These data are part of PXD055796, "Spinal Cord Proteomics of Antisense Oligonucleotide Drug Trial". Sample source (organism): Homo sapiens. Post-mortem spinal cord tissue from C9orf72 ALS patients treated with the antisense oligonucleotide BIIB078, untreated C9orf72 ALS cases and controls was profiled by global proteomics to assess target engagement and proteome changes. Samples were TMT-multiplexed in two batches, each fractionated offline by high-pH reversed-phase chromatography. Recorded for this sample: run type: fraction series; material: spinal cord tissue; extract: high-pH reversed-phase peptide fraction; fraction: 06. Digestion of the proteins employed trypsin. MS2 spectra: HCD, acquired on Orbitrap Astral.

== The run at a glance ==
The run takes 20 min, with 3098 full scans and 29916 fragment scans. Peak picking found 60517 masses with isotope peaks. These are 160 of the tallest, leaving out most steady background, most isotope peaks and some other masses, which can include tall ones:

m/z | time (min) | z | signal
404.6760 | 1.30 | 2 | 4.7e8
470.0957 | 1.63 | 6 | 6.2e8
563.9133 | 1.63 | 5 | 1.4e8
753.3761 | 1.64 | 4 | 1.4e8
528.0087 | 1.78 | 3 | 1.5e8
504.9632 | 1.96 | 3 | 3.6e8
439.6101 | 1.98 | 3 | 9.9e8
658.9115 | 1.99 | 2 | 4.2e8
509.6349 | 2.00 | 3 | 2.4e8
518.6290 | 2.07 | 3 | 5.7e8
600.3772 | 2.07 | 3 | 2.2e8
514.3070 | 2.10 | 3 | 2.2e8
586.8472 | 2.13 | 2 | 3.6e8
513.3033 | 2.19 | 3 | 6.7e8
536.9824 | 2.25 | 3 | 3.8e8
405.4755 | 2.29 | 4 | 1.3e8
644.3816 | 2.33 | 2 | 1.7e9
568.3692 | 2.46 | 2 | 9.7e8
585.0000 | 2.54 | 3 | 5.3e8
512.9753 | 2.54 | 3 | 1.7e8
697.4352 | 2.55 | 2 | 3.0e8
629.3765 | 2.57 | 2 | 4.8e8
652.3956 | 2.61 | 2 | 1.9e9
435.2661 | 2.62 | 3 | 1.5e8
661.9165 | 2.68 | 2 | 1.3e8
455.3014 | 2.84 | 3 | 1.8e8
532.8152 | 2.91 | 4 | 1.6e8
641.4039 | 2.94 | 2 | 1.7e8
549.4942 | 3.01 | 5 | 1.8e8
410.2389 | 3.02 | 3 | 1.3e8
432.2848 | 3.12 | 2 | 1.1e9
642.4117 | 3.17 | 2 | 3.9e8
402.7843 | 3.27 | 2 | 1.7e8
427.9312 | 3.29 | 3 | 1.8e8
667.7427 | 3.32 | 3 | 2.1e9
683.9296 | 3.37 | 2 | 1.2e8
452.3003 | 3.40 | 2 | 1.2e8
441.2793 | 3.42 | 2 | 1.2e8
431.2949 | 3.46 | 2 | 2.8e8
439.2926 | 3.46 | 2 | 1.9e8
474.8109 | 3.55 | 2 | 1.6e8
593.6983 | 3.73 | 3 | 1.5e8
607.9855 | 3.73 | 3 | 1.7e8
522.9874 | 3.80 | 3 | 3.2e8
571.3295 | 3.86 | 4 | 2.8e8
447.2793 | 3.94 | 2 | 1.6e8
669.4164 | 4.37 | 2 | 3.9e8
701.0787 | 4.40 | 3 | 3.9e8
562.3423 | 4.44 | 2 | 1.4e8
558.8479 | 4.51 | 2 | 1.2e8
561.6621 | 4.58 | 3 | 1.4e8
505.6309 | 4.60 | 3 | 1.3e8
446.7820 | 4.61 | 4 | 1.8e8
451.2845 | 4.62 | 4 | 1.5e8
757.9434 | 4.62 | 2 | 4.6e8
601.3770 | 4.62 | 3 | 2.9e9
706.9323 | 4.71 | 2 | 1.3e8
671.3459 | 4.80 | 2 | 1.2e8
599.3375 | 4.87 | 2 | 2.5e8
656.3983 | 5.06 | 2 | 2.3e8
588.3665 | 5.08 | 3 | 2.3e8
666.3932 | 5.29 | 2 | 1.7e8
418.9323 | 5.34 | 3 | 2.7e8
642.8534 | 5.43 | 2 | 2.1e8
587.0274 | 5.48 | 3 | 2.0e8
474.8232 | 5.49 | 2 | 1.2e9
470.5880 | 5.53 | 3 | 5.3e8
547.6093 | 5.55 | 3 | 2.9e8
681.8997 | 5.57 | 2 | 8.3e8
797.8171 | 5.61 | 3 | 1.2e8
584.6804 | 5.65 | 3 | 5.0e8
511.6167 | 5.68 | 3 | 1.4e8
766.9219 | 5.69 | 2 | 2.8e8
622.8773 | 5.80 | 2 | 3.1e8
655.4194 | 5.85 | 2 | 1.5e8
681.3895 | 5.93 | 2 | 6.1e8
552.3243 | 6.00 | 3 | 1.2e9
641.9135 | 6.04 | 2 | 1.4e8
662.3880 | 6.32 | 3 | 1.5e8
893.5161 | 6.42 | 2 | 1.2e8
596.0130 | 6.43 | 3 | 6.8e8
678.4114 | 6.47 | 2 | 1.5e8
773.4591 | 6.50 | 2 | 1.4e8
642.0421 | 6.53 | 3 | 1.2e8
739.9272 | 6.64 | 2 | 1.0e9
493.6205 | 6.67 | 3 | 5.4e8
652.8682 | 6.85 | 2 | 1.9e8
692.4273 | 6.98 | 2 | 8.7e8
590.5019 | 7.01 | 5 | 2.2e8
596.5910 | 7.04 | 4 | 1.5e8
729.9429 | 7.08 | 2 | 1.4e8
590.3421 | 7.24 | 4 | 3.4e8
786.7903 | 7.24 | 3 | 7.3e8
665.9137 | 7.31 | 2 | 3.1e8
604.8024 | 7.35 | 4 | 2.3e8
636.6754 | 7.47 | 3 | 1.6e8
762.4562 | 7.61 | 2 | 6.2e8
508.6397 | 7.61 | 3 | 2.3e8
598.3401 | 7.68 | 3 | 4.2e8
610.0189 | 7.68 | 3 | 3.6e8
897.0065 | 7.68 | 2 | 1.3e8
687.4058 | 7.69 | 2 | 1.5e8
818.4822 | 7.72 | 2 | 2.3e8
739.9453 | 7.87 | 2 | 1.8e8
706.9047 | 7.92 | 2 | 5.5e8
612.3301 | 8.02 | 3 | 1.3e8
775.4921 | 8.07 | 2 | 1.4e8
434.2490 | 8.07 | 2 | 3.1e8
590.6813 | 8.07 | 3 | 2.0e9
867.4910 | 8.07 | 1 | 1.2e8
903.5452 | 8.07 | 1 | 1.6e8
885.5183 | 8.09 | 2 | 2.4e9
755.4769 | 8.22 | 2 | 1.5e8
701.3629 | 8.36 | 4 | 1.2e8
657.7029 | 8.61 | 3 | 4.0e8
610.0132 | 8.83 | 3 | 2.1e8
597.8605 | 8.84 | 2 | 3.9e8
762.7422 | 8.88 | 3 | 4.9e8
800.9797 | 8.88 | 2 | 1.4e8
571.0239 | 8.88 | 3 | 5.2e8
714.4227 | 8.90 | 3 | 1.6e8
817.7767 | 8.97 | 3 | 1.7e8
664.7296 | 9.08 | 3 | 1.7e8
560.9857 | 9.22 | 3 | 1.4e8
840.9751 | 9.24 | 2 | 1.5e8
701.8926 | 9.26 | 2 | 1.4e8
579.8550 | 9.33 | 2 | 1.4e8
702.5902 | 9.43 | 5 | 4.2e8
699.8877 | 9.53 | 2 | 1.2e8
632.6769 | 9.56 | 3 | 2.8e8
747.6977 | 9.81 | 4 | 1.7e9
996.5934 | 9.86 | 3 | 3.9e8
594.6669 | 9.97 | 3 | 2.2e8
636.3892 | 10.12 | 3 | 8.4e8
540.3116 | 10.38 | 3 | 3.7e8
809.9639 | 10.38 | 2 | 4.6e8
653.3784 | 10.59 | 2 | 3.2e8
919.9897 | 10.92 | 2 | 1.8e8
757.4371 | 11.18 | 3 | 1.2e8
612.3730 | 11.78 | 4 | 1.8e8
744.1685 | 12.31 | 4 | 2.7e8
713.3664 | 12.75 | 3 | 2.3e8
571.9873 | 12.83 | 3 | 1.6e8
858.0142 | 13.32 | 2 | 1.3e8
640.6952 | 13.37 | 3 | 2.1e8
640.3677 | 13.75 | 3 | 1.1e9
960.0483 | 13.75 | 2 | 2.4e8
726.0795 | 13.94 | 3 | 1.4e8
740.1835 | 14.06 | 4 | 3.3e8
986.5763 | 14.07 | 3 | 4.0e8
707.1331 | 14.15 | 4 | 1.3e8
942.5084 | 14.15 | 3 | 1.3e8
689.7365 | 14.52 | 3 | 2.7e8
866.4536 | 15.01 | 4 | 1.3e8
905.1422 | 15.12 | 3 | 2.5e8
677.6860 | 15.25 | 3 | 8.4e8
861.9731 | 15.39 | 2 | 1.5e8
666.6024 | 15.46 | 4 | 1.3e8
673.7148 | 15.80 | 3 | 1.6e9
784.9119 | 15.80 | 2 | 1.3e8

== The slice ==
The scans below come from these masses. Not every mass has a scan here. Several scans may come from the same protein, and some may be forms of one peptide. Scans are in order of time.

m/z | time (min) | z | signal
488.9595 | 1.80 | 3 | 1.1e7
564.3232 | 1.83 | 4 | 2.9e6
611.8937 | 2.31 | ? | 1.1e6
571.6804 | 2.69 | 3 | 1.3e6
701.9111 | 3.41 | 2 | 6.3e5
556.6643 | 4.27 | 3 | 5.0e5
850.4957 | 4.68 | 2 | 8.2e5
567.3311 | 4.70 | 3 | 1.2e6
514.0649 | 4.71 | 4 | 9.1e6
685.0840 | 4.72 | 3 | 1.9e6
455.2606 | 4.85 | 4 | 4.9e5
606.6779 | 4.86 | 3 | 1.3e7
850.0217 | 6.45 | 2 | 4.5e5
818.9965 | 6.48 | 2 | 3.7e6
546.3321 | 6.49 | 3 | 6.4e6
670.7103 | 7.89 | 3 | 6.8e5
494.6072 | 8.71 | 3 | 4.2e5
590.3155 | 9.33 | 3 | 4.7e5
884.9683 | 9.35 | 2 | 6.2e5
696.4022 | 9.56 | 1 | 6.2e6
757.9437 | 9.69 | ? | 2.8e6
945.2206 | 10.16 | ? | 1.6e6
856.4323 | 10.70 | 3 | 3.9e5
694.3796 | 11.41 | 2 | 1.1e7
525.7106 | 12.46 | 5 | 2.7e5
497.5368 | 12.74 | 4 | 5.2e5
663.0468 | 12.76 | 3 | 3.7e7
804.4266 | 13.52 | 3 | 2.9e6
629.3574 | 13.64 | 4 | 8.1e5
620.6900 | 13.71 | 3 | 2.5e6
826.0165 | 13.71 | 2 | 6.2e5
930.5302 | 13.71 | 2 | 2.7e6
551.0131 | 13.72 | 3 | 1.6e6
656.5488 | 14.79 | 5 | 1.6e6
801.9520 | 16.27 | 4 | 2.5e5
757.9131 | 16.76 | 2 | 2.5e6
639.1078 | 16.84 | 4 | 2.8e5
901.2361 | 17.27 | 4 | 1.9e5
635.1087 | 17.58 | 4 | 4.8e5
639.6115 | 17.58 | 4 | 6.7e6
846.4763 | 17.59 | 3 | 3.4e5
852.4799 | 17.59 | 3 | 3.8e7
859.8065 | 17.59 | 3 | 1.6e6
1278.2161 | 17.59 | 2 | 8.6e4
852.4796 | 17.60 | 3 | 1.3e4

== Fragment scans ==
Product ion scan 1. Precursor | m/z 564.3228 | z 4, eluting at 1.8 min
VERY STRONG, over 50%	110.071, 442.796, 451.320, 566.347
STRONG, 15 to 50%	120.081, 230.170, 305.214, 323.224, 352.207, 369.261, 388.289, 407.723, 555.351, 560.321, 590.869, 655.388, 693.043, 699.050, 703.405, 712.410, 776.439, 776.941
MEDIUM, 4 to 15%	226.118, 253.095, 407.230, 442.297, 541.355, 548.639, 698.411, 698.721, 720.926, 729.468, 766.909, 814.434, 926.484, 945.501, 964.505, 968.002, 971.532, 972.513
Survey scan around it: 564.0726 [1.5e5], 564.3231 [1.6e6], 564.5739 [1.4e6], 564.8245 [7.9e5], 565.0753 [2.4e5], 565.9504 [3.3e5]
Peptide: (+304.21)-K(+304.21)FPQAENQHDK(+304.21) - very high
From: Protein diaphanous homolog 2 (DIAPH2, O60879)
Ions assigned: 451.320: y1; 566.347: y2; 703.405: y3; 352.207: y3 2+; 945.501: y5; 369.261: b1 2+; 442.796: b2 2+; 555.351: b4 2+; 590.869: b5 2+; 655.388: b6 2+; 712.410: b7 2+; 776.439: b8 2+; 814.434: y4-NH3; 407.230: y4-H2O 2+; 407.723: y4-NH3 2+; 226.118: PQ internal; 253.095: HD internal; 110.071: immonium H; 120.081: immonium F; 305.214: tag ion; 776.941: b8 2+ isotope

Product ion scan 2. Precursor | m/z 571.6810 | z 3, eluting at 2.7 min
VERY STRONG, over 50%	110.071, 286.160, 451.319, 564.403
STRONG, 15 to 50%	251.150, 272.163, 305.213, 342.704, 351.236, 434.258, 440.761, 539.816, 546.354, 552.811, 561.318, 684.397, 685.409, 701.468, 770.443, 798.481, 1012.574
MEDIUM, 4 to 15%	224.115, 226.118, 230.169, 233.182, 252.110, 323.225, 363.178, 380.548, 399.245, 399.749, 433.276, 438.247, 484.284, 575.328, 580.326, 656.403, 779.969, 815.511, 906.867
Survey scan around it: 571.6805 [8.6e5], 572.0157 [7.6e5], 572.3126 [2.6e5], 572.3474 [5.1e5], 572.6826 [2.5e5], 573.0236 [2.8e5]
Peptide: (+304.21)-EHLLTNHLK(+304.21) - very high
From: RNA-binding protein RO60 (RO60, P10155)
Ions assigned: 451.319: y1; 564.403: y2; 701.468: y3; 351.236: y3 2+; 815.511: y4; 434.258: b1; 286.160: b2 2+; 684.397: b3; 342.704: b3 2+; 399.245: b4 2+; 1012.574: b6; 575.328: b7 2+; 798.481: y4-NH3; 399.749: y4-NH3 2+; 440.761: b5-H2O 2+; 656.403: a3; 224.115: NH-CO internal; 251.150: HL internal; 252.110: NH internal; 110.071: immonium H; 305.213: tag ion

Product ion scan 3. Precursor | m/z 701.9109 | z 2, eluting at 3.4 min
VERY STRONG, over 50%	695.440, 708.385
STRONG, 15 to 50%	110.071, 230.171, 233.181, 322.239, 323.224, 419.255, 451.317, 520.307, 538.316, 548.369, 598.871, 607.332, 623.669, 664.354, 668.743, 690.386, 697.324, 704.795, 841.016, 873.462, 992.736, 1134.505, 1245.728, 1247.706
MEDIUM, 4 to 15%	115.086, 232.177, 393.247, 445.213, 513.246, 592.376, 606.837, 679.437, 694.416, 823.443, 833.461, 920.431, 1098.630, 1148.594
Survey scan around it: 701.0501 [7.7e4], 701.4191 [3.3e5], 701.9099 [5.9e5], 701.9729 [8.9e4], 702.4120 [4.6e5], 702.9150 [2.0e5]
Peptide: (+304.21)-NTSTPFK(+304.21) - high
From: Protein C1orf43 (C1orf43, Q9BWL3)
Ions assigned: 451.317: y1; 695.440: y3; 419.255: b1; 520.307: b2; 607.332: b3; 708.385: b4

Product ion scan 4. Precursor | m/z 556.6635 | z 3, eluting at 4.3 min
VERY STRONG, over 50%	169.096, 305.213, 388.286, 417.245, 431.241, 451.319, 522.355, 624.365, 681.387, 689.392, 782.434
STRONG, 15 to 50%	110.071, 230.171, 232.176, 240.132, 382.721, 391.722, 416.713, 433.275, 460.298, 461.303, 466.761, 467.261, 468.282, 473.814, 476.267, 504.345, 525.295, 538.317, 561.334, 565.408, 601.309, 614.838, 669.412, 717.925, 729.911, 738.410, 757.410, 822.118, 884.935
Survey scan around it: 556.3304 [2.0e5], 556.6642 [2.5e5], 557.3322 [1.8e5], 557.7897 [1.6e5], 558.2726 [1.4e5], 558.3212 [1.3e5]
Peptide: unidentified

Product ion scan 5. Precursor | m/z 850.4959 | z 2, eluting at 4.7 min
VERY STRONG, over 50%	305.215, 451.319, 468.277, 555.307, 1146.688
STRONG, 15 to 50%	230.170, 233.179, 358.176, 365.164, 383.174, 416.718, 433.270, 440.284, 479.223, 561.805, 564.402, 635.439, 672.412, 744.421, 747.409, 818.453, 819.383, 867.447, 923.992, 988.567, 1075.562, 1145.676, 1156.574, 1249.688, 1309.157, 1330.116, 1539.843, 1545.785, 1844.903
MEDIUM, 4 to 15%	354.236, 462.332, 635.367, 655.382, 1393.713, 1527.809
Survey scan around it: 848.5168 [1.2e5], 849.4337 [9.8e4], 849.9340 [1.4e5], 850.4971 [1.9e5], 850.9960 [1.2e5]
Peptide: (+304.21)-YSPGGTPTAIK(+304.21) - very high
From: Plasma kallikrein (KLKB1, P03952)
Ions assigned: 451.319: y1; 564.402: y2; 635.439: y3; 1145.676: y9; 468.277: b1; 555.307: b2; 867.447: b6; 440.284: a1; 305.215: tag ion

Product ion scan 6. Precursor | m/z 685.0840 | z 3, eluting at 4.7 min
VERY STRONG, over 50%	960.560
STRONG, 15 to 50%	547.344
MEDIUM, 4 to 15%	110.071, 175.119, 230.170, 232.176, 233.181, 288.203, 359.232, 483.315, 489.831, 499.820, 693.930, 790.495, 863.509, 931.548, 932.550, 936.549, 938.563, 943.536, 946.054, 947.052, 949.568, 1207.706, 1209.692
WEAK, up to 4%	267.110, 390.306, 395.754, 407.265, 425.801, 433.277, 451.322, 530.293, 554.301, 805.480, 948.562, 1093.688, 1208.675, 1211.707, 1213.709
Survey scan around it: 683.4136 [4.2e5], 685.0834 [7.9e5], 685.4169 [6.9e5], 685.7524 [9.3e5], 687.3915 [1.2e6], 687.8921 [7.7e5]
Peptide: (+304.21)-LK(+304.21)QDPPVIHELR - very high
From: DnaJ homolog subfamily B member 4 (DNAJB4, Q9UDY4)
Ions assigned: 175.119: y1; 288.203: y2; 554.301: y4; 863.509: y7; 960.560: y8; 425.801: b2 2+; 489.831: b3 2+; 1093.688: b4; 547.344: b4 2+; 693.930: b7 2+; 943.536: y8-NH3; 931.548: b11-NH3 2+; 390.306: a1; 267.110: HE internal; 407.265: PPVI internal; 110.071: immonium H

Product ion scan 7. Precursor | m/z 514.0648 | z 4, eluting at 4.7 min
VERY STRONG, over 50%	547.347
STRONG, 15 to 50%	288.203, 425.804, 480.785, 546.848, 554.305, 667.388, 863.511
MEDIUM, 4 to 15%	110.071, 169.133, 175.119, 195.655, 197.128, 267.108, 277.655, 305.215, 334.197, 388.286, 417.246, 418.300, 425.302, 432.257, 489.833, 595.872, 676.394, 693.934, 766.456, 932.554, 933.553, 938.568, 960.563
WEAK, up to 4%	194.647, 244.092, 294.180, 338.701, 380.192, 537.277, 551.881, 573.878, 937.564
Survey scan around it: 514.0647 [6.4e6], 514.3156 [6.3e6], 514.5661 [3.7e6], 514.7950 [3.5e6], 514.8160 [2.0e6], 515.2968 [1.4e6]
Same neutral mass as scan 6, in a different charge state and at about the same time. The peaks in common include scan 6's b3 2+, b4 2+, b7 2+, y1, y2, y4, y7 and y8.
Peptide: (+304.21)-LK(+304.21)QDPPVIHELR - very high
From: DnaJ homolog subfamily B member 4 (DNAJB4, Q9UDY4)
Ions assigned: 175.119: y1; 288.203: y2; 417.246: y3; 554.305: y4; 277.655: y4 2+; 667.388: y5; 334.197: y5 2+; 766.456: y6; 863.511: y7; 432.257: y7 2+; 960.563: y8; 480.785: y8 2+; 418.300: b1; 425.804: b2 2+; 489.833: b3 2+; 547.347: b4 2+; 595.872: b5 2+; 693.934: b7 2+; 537.277: y4-NH3; 169.133: PV-CO internal; 197.128: PV internal; 244.092: QD internal; 267.108: HE internal; 294.180: PPV internal; 380.192: IHE internal; 676.394: K(+304.21)QD internal; 110.071: immonium H; 305.215: tag ion

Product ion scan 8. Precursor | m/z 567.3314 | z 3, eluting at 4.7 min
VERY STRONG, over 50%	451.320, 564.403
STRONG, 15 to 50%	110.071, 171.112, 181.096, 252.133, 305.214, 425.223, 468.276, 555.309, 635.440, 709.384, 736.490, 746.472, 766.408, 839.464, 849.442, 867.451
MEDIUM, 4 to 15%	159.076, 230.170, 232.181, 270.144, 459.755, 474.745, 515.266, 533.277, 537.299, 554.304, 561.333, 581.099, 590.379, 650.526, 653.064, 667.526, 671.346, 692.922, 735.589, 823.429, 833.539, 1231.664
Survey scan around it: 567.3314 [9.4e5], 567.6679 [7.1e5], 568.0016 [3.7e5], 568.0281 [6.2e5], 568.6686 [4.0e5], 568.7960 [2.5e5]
The same neutral mass as scan 5, at another charge and at about the same time. Shared peaks include that scan's b1, b2, b6, y1, y2 and y3.
Peptide: (+304.21)-YSPGGTPTAIK(+304.21) - very high
From: Plasma kallikrein (KLKB1, P03952)
Ions assigned: 451.320: y1; 564.403: y2; 635.440: y3; 736.490: y4; 833.539: y5; 468.276: b1; 555.309: b2; 709.384: b4; 766.408: b5; 867.451: b6; 537.299: b2-H2O; 849.442: b6-H2O; 1231.664: b10-H2O; 561.333: p-H2O 3+; 159.076: GT internal; 252.133: PTA-H2O internal; 270.144: PTA internal; 305.214: tag ion

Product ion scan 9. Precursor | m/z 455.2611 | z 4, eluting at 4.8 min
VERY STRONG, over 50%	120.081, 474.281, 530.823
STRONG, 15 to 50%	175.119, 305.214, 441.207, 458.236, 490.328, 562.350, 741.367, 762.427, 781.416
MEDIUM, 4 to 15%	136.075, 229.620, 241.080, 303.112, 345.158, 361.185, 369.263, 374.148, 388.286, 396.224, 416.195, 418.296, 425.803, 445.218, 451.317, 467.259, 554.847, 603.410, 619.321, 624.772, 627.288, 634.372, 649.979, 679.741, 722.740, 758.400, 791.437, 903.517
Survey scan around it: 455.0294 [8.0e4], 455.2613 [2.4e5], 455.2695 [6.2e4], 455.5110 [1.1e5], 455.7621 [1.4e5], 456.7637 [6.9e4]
Peptide: LC(+57.02)AAAASILGK(+304.21)PADR - very high
From: D-dopachrome decarboxylase (DDT, P30046) (or a close relative)
Ions assigned: 175.119: y1; 361.185: y3; 458.236: y4; 229.620: y4 2+; 474.281: y6 2+; 530.823: y7 2+; 345.158: b3; 416.195: b4; 441.207: y4-NH3; 627.288: b7-H2O; 303.112: C(+57.02)AA internal; 374.148: C(+57.02)AAA internal; 490.328: GK(+304.21) internal; 603.410: LGK(+304.21) internal; 305.214: tag ion

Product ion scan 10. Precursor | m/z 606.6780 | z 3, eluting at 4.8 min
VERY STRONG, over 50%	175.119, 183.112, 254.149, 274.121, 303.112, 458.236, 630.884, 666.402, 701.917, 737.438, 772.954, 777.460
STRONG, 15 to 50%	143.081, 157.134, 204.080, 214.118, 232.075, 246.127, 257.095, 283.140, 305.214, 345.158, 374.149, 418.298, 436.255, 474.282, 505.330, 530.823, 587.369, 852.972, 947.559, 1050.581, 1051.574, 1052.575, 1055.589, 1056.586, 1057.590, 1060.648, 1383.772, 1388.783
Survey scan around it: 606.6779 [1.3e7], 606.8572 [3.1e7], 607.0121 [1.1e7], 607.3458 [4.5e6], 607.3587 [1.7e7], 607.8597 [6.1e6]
Same neutral mass as scan 9, in a different charge state and at about the same time. Shared peaks include that scan's b3, y1, y4, y6 2+ and y7 2+.
Peptide: LC(+57.02)AAAASILGK(+304.21)PADR - very high
From: D-dopachrome decarboxylase (DDT, P30046) (or a close relative)
Ions assigned: 175.119: y1; 458.236: y4; 947.559: y6; 474.282: y6 2+; 1060.648: y7; 530.823: y7 2+; 587.369: y8 2+; 630.884: y9 2+; 666.402: y10 2+; 701.917: y11 2+; 737.438: y12 2+; 772.954: y13 2+; 852.972: y14 2+; 274.121: b2; 345.158: b3; 246.127: a2; 143.081: AA internal; 204.080: C(+57.02)A-CO internal; 214.118: AAA internal; 232.075: C(+57.02)A internal; 303.112: C(+57.02)AA internal; 374.149: C(+57.02)AAA internal; 305.214: tag ion

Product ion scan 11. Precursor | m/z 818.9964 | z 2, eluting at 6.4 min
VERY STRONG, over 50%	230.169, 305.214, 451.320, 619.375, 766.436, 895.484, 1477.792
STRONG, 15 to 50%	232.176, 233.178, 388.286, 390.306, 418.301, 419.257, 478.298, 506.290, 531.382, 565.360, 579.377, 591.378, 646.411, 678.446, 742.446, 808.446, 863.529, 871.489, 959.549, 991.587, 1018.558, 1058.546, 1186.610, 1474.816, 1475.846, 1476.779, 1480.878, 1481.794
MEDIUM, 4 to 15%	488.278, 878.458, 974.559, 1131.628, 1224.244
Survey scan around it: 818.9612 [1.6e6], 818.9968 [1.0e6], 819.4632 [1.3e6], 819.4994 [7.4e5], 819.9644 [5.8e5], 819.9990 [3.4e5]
Peptide: (+304.21)-LLDQGQLNK(+304.21) - very high
From: Clathrin heavy chain 1 (CLTC, Q00610) (or a close relative)
Ions assigned: 451.320: y1; 565.360: y2; 678.446: y3; 863.529: y5; 991.587: y6; 418.301: b1; 531.382: b2; 646.411: b3; 959.549: b6; 974.559: y6-NH3; 390.306: a1; 305.214: tag ion

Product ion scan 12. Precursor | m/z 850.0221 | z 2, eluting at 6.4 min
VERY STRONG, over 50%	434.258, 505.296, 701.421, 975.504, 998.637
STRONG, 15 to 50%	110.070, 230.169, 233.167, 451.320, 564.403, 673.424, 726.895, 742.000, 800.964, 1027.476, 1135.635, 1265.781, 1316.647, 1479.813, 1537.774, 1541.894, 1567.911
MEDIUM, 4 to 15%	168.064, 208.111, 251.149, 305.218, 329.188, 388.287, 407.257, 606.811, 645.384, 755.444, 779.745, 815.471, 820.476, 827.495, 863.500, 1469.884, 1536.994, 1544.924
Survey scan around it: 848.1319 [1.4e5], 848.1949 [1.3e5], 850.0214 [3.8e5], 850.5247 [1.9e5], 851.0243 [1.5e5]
Peptide: (+304.21)-EAPVPSLHLK(+304.21) - very high
From: Adipose-secreted signaling protein (ADISSP, Q9GZN8)
Ions assigned: 451.320: y1; 564.403: y2; 998.637: y6; 1265.781: y9; 434.258: b1; 505.296: b2; 701.421: b4; 1135.635: b8; 673.424: a4; 251.149: LH internal; 110.070: immonium H

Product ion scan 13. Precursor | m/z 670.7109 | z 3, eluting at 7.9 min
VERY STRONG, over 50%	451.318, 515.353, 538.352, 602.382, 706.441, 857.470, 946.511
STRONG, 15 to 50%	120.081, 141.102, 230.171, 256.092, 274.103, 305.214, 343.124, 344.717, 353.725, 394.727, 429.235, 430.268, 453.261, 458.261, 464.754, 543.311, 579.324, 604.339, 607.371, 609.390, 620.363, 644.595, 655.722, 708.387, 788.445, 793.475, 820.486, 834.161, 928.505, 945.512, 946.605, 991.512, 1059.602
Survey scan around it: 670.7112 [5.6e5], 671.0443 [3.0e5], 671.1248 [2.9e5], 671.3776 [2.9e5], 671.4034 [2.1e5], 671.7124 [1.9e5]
Peptide: (+304.21)-PISADSAIMNPASK(+304.21) - very high
From: Clathrin heavy chain 1 (CLTC, Q00610)
Ions assigned: 451.318: y1; 538.352: y2; 609.390: y3; 706.441: y4; 353.725: y4 2+; 820.486: y5; 515.353: b2; 602.382: b3; 788.445: b5; 946.511: b7; 1059.602: b8; 344.717: y4-H2O 2+; 857.470: b6-H2O; 928.505: b7-H2O; 256.092: SAD-H2O internal; 274.103: SAD internal; 305.214: tag ion

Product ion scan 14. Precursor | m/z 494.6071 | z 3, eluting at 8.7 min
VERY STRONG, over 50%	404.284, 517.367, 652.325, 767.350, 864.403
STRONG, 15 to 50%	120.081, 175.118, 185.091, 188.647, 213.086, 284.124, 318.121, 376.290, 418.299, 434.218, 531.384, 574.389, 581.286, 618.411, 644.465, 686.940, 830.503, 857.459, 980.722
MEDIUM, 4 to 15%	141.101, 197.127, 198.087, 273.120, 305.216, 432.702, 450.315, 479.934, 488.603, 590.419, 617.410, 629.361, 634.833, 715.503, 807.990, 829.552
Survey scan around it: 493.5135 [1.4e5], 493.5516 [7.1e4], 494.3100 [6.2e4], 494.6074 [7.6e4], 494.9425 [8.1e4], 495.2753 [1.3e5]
Peptide: (+304.21)-VLTPDAFVC(+57.02)R - very high
From: Plasma kallikrein (KLKB1, P03952)
Ions assigned: 175.118: y1; 434.218: y3; 581.286: y4; 652.325: y5; 767.350: y6; 864.403: y7; 432.702: y7 2+; 404.284: b1; 517.367: b2; 618.411: b3; 830.503: b5; 318.121: y2-NH3; 376.290: a1; 590.419: a3; 488.603: p-H2O 3+; 185.091: PD-CO internal; 213.086: PD internal; 284.124: PDA internal; 120.081: immonium F; 305.216: tag ion

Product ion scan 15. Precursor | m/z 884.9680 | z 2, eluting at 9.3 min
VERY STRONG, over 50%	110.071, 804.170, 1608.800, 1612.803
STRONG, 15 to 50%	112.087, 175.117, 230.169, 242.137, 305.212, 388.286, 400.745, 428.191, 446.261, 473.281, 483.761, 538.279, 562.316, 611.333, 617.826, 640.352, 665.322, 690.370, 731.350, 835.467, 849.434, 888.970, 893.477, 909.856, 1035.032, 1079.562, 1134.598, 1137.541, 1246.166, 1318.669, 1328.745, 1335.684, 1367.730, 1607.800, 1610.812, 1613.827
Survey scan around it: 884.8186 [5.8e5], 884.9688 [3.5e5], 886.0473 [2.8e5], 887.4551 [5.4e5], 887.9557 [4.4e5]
Peptide: (+304.21)-EGAQYLMQAAGLGR - high
From: Solute carrier family 12 member 2 (SLC12A2, P55011)
Ions assigned: 175.117: y1; 473.281: y5; 1079.562: y10; 1335.684: y13; 562.316: b3; 690.370: b4; 1318.669: y13-NH3; 112.087: immonium R-NH3; 305.212: tag ion

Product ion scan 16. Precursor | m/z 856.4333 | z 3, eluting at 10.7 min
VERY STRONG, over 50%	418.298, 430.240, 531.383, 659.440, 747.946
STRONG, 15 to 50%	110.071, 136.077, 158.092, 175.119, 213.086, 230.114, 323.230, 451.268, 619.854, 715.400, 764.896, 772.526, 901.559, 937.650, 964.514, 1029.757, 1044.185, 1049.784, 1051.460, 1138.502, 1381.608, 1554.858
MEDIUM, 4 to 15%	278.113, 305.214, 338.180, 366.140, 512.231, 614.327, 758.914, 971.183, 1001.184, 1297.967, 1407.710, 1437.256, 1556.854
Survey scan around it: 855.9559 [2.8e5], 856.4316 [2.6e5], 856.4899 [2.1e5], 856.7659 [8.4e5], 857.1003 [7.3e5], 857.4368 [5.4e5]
Peptide: (+304.21)-LLQLETQGNQSC(+57.02)YNYLYR - very high
From: Protein C1orf43 (C1orf43, Q9BWL3)
Ions assigned: 175.119: y1; 338.180: y2; 451.268: y3; 614.327: y4; 1051.460: y7; 1138.502: y8; 418.298: b1; 531.383: b2; 659.440: b3; 772.526: b4; 901.559: b5; 158.092: y1-NH3; 230.114: TQ internal; 278.113: YN internal; 136.077: immonium Y; 305.214: tag ion

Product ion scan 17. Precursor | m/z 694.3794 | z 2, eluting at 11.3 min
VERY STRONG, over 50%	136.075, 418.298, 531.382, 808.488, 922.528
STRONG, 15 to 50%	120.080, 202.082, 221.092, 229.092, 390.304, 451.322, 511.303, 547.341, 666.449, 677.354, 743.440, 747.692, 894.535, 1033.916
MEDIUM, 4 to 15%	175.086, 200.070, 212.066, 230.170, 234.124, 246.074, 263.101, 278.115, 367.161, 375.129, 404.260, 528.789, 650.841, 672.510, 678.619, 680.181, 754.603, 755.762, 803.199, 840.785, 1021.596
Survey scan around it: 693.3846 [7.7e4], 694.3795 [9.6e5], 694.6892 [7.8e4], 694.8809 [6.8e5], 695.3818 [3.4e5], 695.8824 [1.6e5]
Peptide: (+304.21)-LLYNNVSNF - very high
From: Clathrin heavy chain 1 (CLTC, Q00610)
Ions assigned: 367.161: y3; 418.298: b1; 531.382: b2; 808.488: b4; 922.528: b5; 1021.596: b6; 263.101: y2-NH3; 390.304: a1; 666.449: a3; 894.535: a5; 202.082: SN internal; 229.092: NN internal; 278.115: YN internal; 120.080: immonium F; 136.075: immonium Y

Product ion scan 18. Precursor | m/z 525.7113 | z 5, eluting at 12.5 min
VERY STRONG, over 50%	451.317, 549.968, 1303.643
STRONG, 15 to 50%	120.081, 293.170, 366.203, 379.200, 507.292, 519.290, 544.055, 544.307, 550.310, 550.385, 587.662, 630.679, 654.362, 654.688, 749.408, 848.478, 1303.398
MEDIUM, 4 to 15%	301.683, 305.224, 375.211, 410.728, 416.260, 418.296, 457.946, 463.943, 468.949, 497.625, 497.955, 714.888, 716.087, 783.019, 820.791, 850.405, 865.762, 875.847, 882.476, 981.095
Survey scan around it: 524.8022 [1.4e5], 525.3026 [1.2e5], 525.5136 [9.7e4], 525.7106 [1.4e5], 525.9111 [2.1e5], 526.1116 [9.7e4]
Peptide: (+304.21)-WHESIK(+304.21)EELEALVK(+304.21) isolated at M+1 - high
From: Dihydropyrimidinase-related protein 4 (DPYSL4, O14531)
Ions assigned: 451.317: y1; 550.385: y2; 379.200: b3 2+; 463.943: b6 3+; 549.968: b8 3+; 587.662: b9 3+; 630.679: b10 3+; 654.362: b11 3+

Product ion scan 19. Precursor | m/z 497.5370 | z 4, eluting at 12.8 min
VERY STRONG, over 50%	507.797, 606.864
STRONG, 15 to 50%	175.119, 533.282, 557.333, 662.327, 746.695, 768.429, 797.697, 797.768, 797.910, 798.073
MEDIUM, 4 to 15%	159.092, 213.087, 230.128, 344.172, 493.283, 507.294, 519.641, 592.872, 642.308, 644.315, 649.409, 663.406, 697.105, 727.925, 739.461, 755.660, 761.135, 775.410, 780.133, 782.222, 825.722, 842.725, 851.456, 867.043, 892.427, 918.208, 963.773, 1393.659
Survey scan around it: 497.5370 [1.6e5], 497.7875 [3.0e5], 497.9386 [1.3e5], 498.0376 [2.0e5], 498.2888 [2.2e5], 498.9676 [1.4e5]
Peptide: (+304.21)-DLLRPDVVLETAWR - high
From: Clathrin heavy chain 1 (CLTC, Q00610)
Ions assigned: 175.119: y1; 533.282: y4; 662.327: y5; 775.410: y6; 507.797: b6 2+; 557.333: b7 2+; 606.864: b8 2+; 663.406: b9 2+; 727.925: b10 2+; 344.172: y2-NH3; 644.315: y5-H2O; 493.283: p-NH3 4+; 213.087: PD internal; 159.092: immonium W

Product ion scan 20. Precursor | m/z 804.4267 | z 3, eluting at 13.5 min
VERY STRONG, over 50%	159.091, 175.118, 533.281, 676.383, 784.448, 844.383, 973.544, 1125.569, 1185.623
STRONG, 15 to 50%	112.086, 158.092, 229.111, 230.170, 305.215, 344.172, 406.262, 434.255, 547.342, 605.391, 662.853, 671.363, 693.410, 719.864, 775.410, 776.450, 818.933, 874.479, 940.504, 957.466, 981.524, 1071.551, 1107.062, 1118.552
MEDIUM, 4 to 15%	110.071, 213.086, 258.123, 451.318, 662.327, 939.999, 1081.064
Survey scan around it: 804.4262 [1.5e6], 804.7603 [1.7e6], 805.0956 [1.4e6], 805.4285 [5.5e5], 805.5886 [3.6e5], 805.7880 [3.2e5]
Compared with scan 19, this peptide measures about 424.14 Da heavier. Recurring here: scan 19's y1, y4, y5 and y6. Moved by the same mass, divided by the ion's charge: scan 19's b6 2+ to 719.864 (b9 2+ here), b8 2+ to 818.933 (b11 2+ here), b10 2+ to 939.999 (b13 2+ here).
Peptide: (+304.21)-TC(+57.02)YDLLRPDVVLETAWR - very high
From: Clathrin heavy chain 1 (CLTC, Q00610)
Ions assigned: 175.118: y1; 533.281: y4; 662.327: y5; 775.410: y6; 874.479: y7; 973.544: y8; 1185.623: y10; 671.363: y11 2+; 784.448: y13 2+; 406.262: b1; 844.383: b4; 957.466: b5; 719.864: b9 2+; 818.933: b11 2+; 939.999: b13 2+; 158.092: y1-NH3; 344.172: y2-NH3; 1071.551: y9-NH3; 662.853: y11-NH3 2+; 981.524: b14-H2O 2+; 213.086: PD internal; 258.123: AW internal; 112.086: immonium R-NH3; 159.091: immonium W; 305.215: tag ion; 940.504: b13 2+ isotope

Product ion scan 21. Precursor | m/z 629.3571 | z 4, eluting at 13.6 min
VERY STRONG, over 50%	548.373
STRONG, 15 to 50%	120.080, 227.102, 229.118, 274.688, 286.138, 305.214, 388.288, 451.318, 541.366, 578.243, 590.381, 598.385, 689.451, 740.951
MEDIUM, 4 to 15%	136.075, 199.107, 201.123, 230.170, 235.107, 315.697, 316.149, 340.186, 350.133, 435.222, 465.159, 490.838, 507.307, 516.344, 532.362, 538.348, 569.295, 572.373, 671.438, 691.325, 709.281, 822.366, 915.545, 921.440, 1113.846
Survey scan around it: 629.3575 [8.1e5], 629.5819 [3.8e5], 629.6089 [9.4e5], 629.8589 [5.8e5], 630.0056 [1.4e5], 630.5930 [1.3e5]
Peptide: IDFSDIMVLGDINTK(+304.21)PK(+304.21) - very high
From: Solute carrier family 12 member 2 (SLC12A2, P55011)
Ions assigned: 451.318: y1; 548.373: y2; 274.688: y2 2+; 490.838: y3 2+; 541.366: y4 2+; 598.385: y5 2+; 740.951: y8 2+; 229.118: b2; 578.243: b5; 691.325: b6; 822.366: b7; 921.440: b8; 532.362: y4-H2O 2+; 201.123: a2; 235.107: FS internal; 286.138: LGD internal; 316.149: SDI internal; 350.133: DFS internal; 465.159: DFSD internal; 120.080: immonium F; 305.214: tag ion

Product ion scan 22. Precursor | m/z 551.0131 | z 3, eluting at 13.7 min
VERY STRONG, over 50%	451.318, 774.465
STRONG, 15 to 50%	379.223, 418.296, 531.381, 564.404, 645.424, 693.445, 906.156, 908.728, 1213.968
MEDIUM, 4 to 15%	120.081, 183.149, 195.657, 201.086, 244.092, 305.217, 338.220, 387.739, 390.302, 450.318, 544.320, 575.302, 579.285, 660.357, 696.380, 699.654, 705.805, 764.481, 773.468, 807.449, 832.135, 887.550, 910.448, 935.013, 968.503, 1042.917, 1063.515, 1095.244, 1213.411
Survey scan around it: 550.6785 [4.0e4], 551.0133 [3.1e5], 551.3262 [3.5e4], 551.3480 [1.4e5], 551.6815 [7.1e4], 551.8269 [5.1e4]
Peptide: (+304.21)-ILNELAELK(+304.21) - very high
From: Protein diaphanous homolog 2 (DIAPH2, O60879)
Ions assigned: 451.318: y1; 564.404: y2; 693.445: y3; 764.481: y4; 418.296: b1; 531.381: b2; 645.424: b3; 774.465: b4; 887.550: b5; 338.220: y3-H2O 2+; 390.302: a1; 201.086: AE internal; 244.092: NE internal

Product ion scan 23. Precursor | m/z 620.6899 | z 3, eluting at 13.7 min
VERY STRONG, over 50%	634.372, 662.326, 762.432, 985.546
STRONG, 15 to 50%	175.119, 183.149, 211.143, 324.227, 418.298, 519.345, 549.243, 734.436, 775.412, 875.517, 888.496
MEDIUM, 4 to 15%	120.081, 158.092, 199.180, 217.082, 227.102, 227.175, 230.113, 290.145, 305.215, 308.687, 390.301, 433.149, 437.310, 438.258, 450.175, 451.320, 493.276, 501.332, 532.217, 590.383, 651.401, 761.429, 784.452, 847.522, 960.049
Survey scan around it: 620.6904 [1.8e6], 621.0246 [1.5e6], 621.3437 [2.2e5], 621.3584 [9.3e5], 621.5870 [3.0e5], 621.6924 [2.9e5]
Peptide: (+304.21)-LTDQLPLIIVC(+57.02)DR - very high
From: Clathrin heavy chain 1 (CLTC, Q00610) (or a close relative)
Ions assigned: 175.119: y1; 290.145: y2; 450.175: y3; 549.243: y4; 662.326: y5; 775.412: y6; 888.496: y7; 985.546: y8; 493.276: y8 2+; 418.298: b1; 519.345: b2; 634.372: b3; 762.432: b4; 875.517: b5; 158.092: y1-NH3; 433.149: y3-NH3; 532.217: y4-NH3; 501.332: b2-H2O; 390.301: a1; 734.436: a4; 847.522: a5; 183.149: LP-CO internal; 199.180: LI-CO internal; 211.143: LP internal; 217.082: TD internal; 227.175: LI internal; 324.227: LPL internal; 437.310: LPLI internal; 305.215: tag ion

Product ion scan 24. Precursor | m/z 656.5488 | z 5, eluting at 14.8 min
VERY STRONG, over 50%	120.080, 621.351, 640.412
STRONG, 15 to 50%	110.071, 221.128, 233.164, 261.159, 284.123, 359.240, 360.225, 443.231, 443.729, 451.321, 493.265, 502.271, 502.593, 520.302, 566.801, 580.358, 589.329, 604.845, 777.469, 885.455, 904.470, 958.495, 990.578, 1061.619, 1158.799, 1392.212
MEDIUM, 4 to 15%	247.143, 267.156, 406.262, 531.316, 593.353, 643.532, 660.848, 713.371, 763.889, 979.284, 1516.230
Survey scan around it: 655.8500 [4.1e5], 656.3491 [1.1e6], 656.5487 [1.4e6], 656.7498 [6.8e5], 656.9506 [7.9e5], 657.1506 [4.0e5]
Peptide: (+304.21)-TNTPADVFIVFTDNETFAGGVHPAIALR isolated at M+1 - high
From: RNA-binding protein RO60 (RO60, P10155)
Ions assigned: 359.240: y3; 640.412: y6; 777.469: y7; 990.578: y10; 1061.619: y11; 531.316: y11 2+; 604.845: y12 2+; 958.495: y18 2+; 406.262: b1; 520.302: b2; 621.351: b3; 904.470: b6; 593.353: a3; 233.164: FI-CO internal; 247.143: VF internal; 261.159: FI internal; 284.123: PAD internal; 360.225: VFI internal; 110.071: immonium H; 120.080: immonium F

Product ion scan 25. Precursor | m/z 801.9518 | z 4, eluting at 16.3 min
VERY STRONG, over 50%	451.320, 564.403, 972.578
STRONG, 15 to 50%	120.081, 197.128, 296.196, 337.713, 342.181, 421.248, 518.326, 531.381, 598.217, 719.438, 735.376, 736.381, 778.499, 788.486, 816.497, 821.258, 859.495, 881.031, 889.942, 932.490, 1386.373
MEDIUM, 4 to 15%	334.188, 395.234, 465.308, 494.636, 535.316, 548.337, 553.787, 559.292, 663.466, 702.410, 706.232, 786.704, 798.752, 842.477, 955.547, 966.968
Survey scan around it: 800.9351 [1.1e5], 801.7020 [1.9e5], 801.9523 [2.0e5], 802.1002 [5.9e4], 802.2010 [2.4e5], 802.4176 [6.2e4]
Peptide: (+304.21)-VN(+0.98)PSRLPVVIGGLLDVDC(+57.02)SEDVIK(+304.21) isolated at M+1 - high
From: Clathrin heavy chain 1 (CLTC, Q00610)
Ions assigned: 451.320: y1; 564.403: y2; 663.466: y3; 778.499: y4; 859.495: b5; 972.578: b6; 535.316: b7 2+; 719.438: b11 2+; 421.248: b5-H2O 2+; 955.547: b6-NH3; 197.128: PV internal; 296.196: PVV internal

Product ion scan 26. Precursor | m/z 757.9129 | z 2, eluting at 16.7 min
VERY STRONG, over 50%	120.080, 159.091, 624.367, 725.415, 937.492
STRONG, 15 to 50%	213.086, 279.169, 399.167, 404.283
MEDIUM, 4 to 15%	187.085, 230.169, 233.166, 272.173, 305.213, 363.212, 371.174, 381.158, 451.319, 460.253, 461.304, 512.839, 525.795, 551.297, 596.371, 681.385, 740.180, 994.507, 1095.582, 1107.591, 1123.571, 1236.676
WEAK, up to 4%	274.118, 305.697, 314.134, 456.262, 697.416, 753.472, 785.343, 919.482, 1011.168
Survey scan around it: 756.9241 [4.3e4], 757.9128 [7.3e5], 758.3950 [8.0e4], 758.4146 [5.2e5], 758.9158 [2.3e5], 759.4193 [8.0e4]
Peptide: (+304.21)-VGYTPDWIFL - very high
From: Clathrin heavy chain 1 (CLTC, Q00610) (or a close relative)
Ions assigned: 279.169: y2; 404.283: b1; 461.304: b2; 624.367: b3; 725.415: b4; 937.492: b6; 1123.571: b7; 919.482: b6-H2O; 596.371: a3; 697.416: a4; 1095.582: a7; 213.086: PD internal; 314.134: TPD internal; 399.167: PDW internal; 120.080: immonium F; 159.091: immonium W; 305.213: tag ion

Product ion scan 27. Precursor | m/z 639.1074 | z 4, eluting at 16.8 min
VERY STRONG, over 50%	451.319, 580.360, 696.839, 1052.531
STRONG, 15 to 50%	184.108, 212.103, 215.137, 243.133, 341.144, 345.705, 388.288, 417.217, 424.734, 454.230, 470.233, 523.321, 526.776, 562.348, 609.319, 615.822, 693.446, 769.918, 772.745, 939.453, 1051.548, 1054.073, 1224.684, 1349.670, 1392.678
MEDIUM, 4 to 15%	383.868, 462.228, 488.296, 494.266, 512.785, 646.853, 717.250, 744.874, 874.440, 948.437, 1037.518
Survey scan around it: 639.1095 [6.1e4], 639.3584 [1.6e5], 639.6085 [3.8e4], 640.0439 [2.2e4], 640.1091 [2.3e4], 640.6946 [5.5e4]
Peptide: (+304.21)-AFM(+15.99)T(-18.01)ADLPNELIELLEK(+304.21) - very low; (+304.21)-AFM(+15.99)TAD(-18.01)LPNELIELLEK(+304.21) - very low
Positional isomers that this scan does not fully resolve.
From: Clathrin heavy chain 1 (CLTC, Q00610) (or a close relative), if the peptide is right
Ions assigned for the first candidate: 451.319: y1; 580.360: y2; 693.446: y3; 523.321: b2; 939.453: b6; 1052.531: b7; 1392.678: b10; 562.348: y2-H2O; 341.144: PNE internal; 454.230: LPNE internal

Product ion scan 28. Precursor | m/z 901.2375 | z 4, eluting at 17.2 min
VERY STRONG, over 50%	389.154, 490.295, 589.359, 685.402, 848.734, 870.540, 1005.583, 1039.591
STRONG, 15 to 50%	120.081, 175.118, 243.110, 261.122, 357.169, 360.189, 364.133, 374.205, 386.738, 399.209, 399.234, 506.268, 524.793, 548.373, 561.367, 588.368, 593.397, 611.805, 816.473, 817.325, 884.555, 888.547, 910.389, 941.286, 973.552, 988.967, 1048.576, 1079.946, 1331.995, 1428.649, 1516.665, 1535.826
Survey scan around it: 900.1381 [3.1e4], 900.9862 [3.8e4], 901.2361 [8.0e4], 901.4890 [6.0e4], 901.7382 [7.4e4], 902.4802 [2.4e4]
Peptide: (+304.21)-GQVLSVC(+57.02)VEEENIIPYITNVLQNPDLALR isolated at M+1 - low
From: Clathrin heavy chain 1 (CLTC, Q00610), if the peptide is right
Ions assigned: 175.118: y1; 1039.591: y9; 490.295: b2; 589.359: b3; 888.547: b6; 1048.576: b7; 870.540: b6-H2O; 561.367: a3; 374.205: IPY internal

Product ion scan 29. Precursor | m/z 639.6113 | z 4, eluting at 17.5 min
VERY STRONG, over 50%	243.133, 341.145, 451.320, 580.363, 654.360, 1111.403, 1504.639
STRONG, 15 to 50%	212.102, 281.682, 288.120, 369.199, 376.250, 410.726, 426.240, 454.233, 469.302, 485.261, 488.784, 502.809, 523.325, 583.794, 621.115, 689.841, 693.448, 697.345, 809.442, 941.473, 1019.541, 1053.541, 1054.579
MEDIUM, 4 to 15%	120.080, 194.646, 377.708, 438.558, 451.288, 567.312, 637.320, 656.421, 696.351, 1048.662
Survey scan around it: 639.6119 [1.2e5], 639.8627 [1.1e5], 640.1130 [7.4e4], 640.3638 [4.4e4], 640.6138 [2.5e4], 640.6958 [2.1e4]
Peptide: (+304.21)-AFMTADLPNELIELLEK(+304.21) - very high
From: Clathrin heavy chain 1 (CLTC, Q00610) (or a close relative)
Ions assigned: 451.320: y1; 580.363: y2; 693.448: y3; 1048.662: y6; 376.250: b1; 523.325: b2; 654.360: b3; 941.473: b6; 281.682: y2-H2O 2+; 288.120: TAD internal; 341.145: PNE internal; 454.233: LPNE internal; 469.302: LIEL internal; 485.261: ELIE internal; 567.312: PNELI internal; 120.080: immonium F

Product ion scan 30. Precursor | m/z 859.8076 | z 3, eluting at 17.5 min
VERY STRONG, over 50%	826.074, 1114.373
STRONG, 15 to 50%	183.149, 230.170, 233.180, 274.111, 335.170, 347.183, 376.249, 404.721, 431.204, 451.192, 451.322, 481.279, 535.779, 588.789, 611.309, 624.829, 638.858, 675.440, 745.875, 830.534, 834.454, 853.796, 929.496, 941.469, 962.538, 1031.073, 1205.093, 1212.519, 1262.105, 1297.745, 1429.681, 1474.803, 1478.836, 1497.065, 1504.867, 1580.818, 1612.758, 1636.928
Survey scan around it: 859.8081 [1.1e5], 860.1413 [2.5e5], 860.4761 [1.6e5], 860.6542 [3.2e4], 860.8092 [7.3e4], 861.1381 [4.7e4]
Peptide: no reliable match

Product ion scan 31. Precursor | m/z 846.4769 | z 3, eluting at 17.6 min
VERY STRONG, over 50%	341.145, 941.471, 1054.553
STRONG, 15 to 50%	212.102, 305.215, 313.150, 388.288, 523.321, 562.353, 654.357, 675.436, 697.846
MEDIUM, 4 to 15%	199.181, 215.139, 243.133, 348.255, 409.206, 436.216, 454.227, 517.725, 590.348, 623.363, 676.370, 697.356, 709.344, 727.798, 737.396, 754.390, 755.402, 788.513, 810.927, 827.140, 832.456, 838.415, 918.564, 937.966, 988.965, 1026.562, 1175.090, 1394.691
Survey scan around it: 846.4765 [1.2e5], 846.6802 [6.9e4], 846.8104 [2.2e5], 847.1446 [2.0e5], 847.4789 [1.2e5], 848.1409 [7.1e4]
Relative to scan 29, the neutral mass is about 18.01 Da lighter. The peaks in common include that scan's b2, b3 and b6. Shifted by that mass: scan 29's y2 to 562.353, y3 to 675.436.
Peptide: (+304.21)-AFMTADLPNELIELLE(-18.01)K(+304.21) - high
From: Clathrin heavy chain 1 (CLTC, Q00610) (or a close relative)
Ions assigned: 562.353: y2; 675.436: y3; 788.513: y4; 523.321: b2; 654.357: b3; 755.402: b4; 941.471: b6; 1054.553: b7; 1394.691: b10; 737.396: b4-H2O; 348.255: a1; 1026.562: a7; 212.102: PN internal; 215.139: EL-CO internal; 243.133: EL internal; 341.145: PNE internal; 454.227: LPNE internal; 305.215: tag ion

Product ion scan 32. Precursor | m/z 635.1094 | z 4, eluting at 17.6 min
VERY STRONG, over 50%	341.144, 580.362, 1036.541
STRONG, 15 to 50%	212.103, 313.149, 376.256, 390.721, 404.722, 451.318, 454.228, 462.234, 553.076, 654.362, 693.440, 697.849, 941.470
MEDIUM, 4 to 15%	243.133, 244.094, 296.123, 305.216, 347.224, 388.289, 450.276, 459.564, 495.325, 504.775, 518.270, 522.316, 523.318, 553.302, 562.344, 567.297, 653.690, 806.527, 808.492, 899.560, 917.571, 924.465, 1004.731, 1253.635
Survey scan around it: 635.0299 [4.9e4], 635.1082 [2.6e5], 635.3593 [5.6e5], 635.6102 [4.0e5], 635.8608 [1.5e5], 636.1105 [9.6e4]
Peptide: (+304.21)-AFMT(-18.01)ADLPNELIELLEK(+304.21) - low; (+304.21)-AFMTADLPNELIE(-18.01)LLEK(+304.21) - very low; (+304.21)-AFMTAD(-18.01)LPNELIELLEK(+304.21) - very low
Positional isomers that this scan does not fully resolve.
From: Clathrin heavy chain 1 (CLTC, Q00610) (or a close relative)
Ions assigned for the first candidate: 451.318: y1; 580.362: y2; 693.440: y3; 347.224: y3 2+; 806.527: y4; 376.256: b1; 523.318: b2; 654.362: b3; 1036.541: b7; 562.344: y2-H2O; 917.571: y5-H2O; 495.325: a2; 212.103: PN internal; 243.133: EL internal; 244.094: NE internal; 341.144: PNE internal; 454.228: LPNE internal; 305.216: tag ion

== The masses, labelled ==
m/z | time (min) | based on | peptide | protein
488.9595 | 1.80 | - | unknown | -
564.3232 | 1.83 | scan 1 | (+304.21)-K(+304.21)FPQAENQHDK(+304.21) | DIAPH2
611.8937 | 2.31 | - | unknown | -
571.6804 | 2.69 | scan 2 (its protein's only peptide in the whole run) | (+304.21)-EHLLTNHLK(+304.21) | RO60 (rests on one peptide)
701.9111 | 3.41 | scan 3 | (+304.21)-NTSTPFK(+304.21) | C1orf43
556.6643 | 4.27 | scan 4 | unknown | -
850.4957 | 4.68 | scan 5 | (+304.21)-YSPGGTPTAIK(+304.21) | KLKB1
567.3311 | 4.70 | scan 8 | (+304.21)-YSPGGTPTAIK(+304.21) | KLKB1
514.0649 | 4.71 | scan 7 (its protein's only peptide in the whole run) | (+304.21)-LK(+304.21)QDPPVIHELR | DNAJB4 (rests on one peptide)
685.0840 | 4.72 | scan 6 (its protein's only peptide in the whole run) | (+304.21)-LK(+304.21)QDPPVIHELR | DNAJB4 (rests on one peptide)
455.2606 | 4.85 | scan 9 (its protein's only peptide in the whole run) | LC(+57.02)AAAASILGK(+304.21)PADR | DDT (or a close relative) (rests on one peptide)
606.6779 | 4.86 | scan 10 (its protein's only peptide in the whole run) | LC(+57.02)AAAASILGK(+304.21)PADR | DDT (or a close relative) (rests on one peptide)
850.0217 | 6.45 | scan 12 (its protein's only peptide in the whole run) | (+304.21)-EAPVPSLHLK(+304.21) | ADISSP (rests on one peptide)
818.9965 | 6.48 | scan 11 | (+304.21)-LLDQGQLNK(+304.21) | CLTC (or a close relative)
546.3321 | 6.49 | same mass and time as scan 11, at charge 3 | (+304.21)-LLDQGQLNK(+304.21) | CLTC (or a close relative)
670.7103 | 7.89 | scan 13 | (+304.21)-PISADSAIMNPASK(+304.21) | CLTC
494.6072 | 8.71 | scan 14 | (+304.21)-VLTPDAFVC(+57.02)R | KLKB1
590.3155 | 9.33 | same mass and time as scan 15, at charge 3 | (+304.21)-EGAQYLMQAAGLGR | SLC12A2
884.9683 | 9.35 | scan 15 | (+304.21)-EGAQYLMQAAGLGR | SLC12A2
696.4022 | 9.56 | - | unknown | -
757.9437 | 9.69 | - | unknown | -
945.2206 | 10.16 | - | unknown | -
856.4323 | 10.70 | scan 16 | (+304.21)-LLQLETQGNQSC(+57.02)YNYLYR | C1orf43
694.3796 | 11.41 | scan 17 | (+304.21)-LLYNNVSNF | CLTC
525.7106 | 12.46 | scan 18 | (+304.21)-WHESIK(+304.21)EELEALVK(+304.21) isolated at M+1 | DPYSL4
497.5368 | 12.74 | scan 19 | (+304.21)-DLLRPDVVLETAWR | CLTC
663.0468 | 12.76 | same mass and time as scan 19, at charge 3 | (+304.21)-DLLRPDVVLETAWR | CLTC
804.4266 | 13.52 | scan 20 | (+304.21)-TC(+57.02)YDLLRPDVVLETAWR | CLTC
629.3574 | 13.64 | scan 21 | IDFSDIMVLGDINTK(+304.21)PK(+304.21) | SLC12A2
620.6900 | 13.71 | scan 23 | (+304.21)-LTDQLPLIIVC(+57.02)DR | CLTC (or a close relative)
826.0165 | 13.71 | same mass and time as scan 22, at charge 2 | (+304.21)-ILNELAELK(+304.21) | DIAPH2
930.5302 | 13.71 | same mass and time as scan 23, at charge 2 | (+304.21)-LTDQLPLIIVC(+57.02)DR | CLTC (or a close relative)
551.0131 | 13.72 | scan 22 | (+304.21)-ILNELAELK(+304.21) | DIAPH2
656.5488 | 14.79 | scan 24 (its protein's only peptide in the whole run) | (+304.21)-TNTPADVFIVFTDNETFAGGVHPAIALR isolated at M+1 | RO60 (rests on one peptide)
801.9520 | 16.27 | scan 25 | (+304.21)-VN(+0.98)PSRLPVVIGGLLDVDC(+57.02)SEDVIK(+304.21) isolated at M+1 | CLTC
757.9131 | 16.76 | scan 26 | (+304.21)-VGYTPDWIFL | CLTC (or a close relative)
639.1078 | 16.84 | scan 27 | (+304.21)-AFM(+15.99)T(-18.01)ADLPNELIELLEK(+304.21) (only a guess) | CLTC (or a close relative), if the peptide is right
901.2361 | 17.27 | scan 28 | (+304.21)-GQVLSVC(+57.02)VEEENIIPYITNVLQNPDLALR isolated at M+1 (uncertain) | CLTC, if the peptide is right
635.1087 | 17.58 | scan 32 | (+304.21)-AFMT(-18.01)ADLPNELIELLEK(+304.21) (site uncertain) | CLTC (or a close relative)
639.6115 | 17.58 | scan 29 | (+304.21)-AFMTADLPNELIELLEK(+304.21) | CLTC (or a close relative)
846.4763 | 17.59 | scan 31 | (+304.21)-AFMTADLPNELIELLE(-18.01)K(+304.21) | CLTC (or a close relative)
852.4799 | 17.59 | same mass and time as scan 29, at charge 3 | (+304.21)-AFMTADLPNELIELLEK(+304.21) | CLTC (or a close relative)
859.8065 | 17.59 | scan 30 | unknown | -
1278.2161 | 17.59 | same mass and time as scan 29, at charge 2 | (+304.21)-AFMTADLPNELIELLEK(+304.21) | CLTC (or a close relative)
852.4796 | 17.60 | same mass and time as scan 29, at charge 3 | (+304.21)-AFMTADLPNELIELLEK(+304.21) | CLTC (or a close relative)

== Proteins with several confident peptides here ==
- Scans 1 and 22: 2 peptides of Protein diaphanous homolog 2 (DIAPH2, O60879). These scans cover residues 760-768 and 932-942 of its 1101 residues.
- Scans 2 and 24: 2 peptides of RNA-binding protein RO60 (RO60, P10155). These scans cover residues 256-264 and 457-484 of its 538 residues.
- Scans 3 and 16: 2 peptides of Protein C1orf43 (C1orf43, Q9BWL3). These scans cover residues 86-103 and 141-147 of its 253 residues.
- Scans 5, 8 and 14: 2 peptides of Plasma kallikrein (KLKB1, P03952). These scans cover residues 170-180 and 219-228 of its 638 residues.
- Scans 11, 13, 17, 19, 20, 23, 25, 26, 29, 31 and 32: 9 peptides of Clathrin heavy chain 1 (CLTC, Q00610). These scans cover residues 65-78, 421-429, 508-517, 768-780, 807-830, 994-1010, 1216-1224 and 1572-1588 of its 1675 residues. 4 of the peptides could also come from a close relative. Scans 27 and 28 may belong here too.
- Scans 15 and 21: 2 peptides of Solute carrier family 12 member 2 (SLC12A2, P55011). These scans cover residues 865-878 and 1081-1097 of its 1212 residues.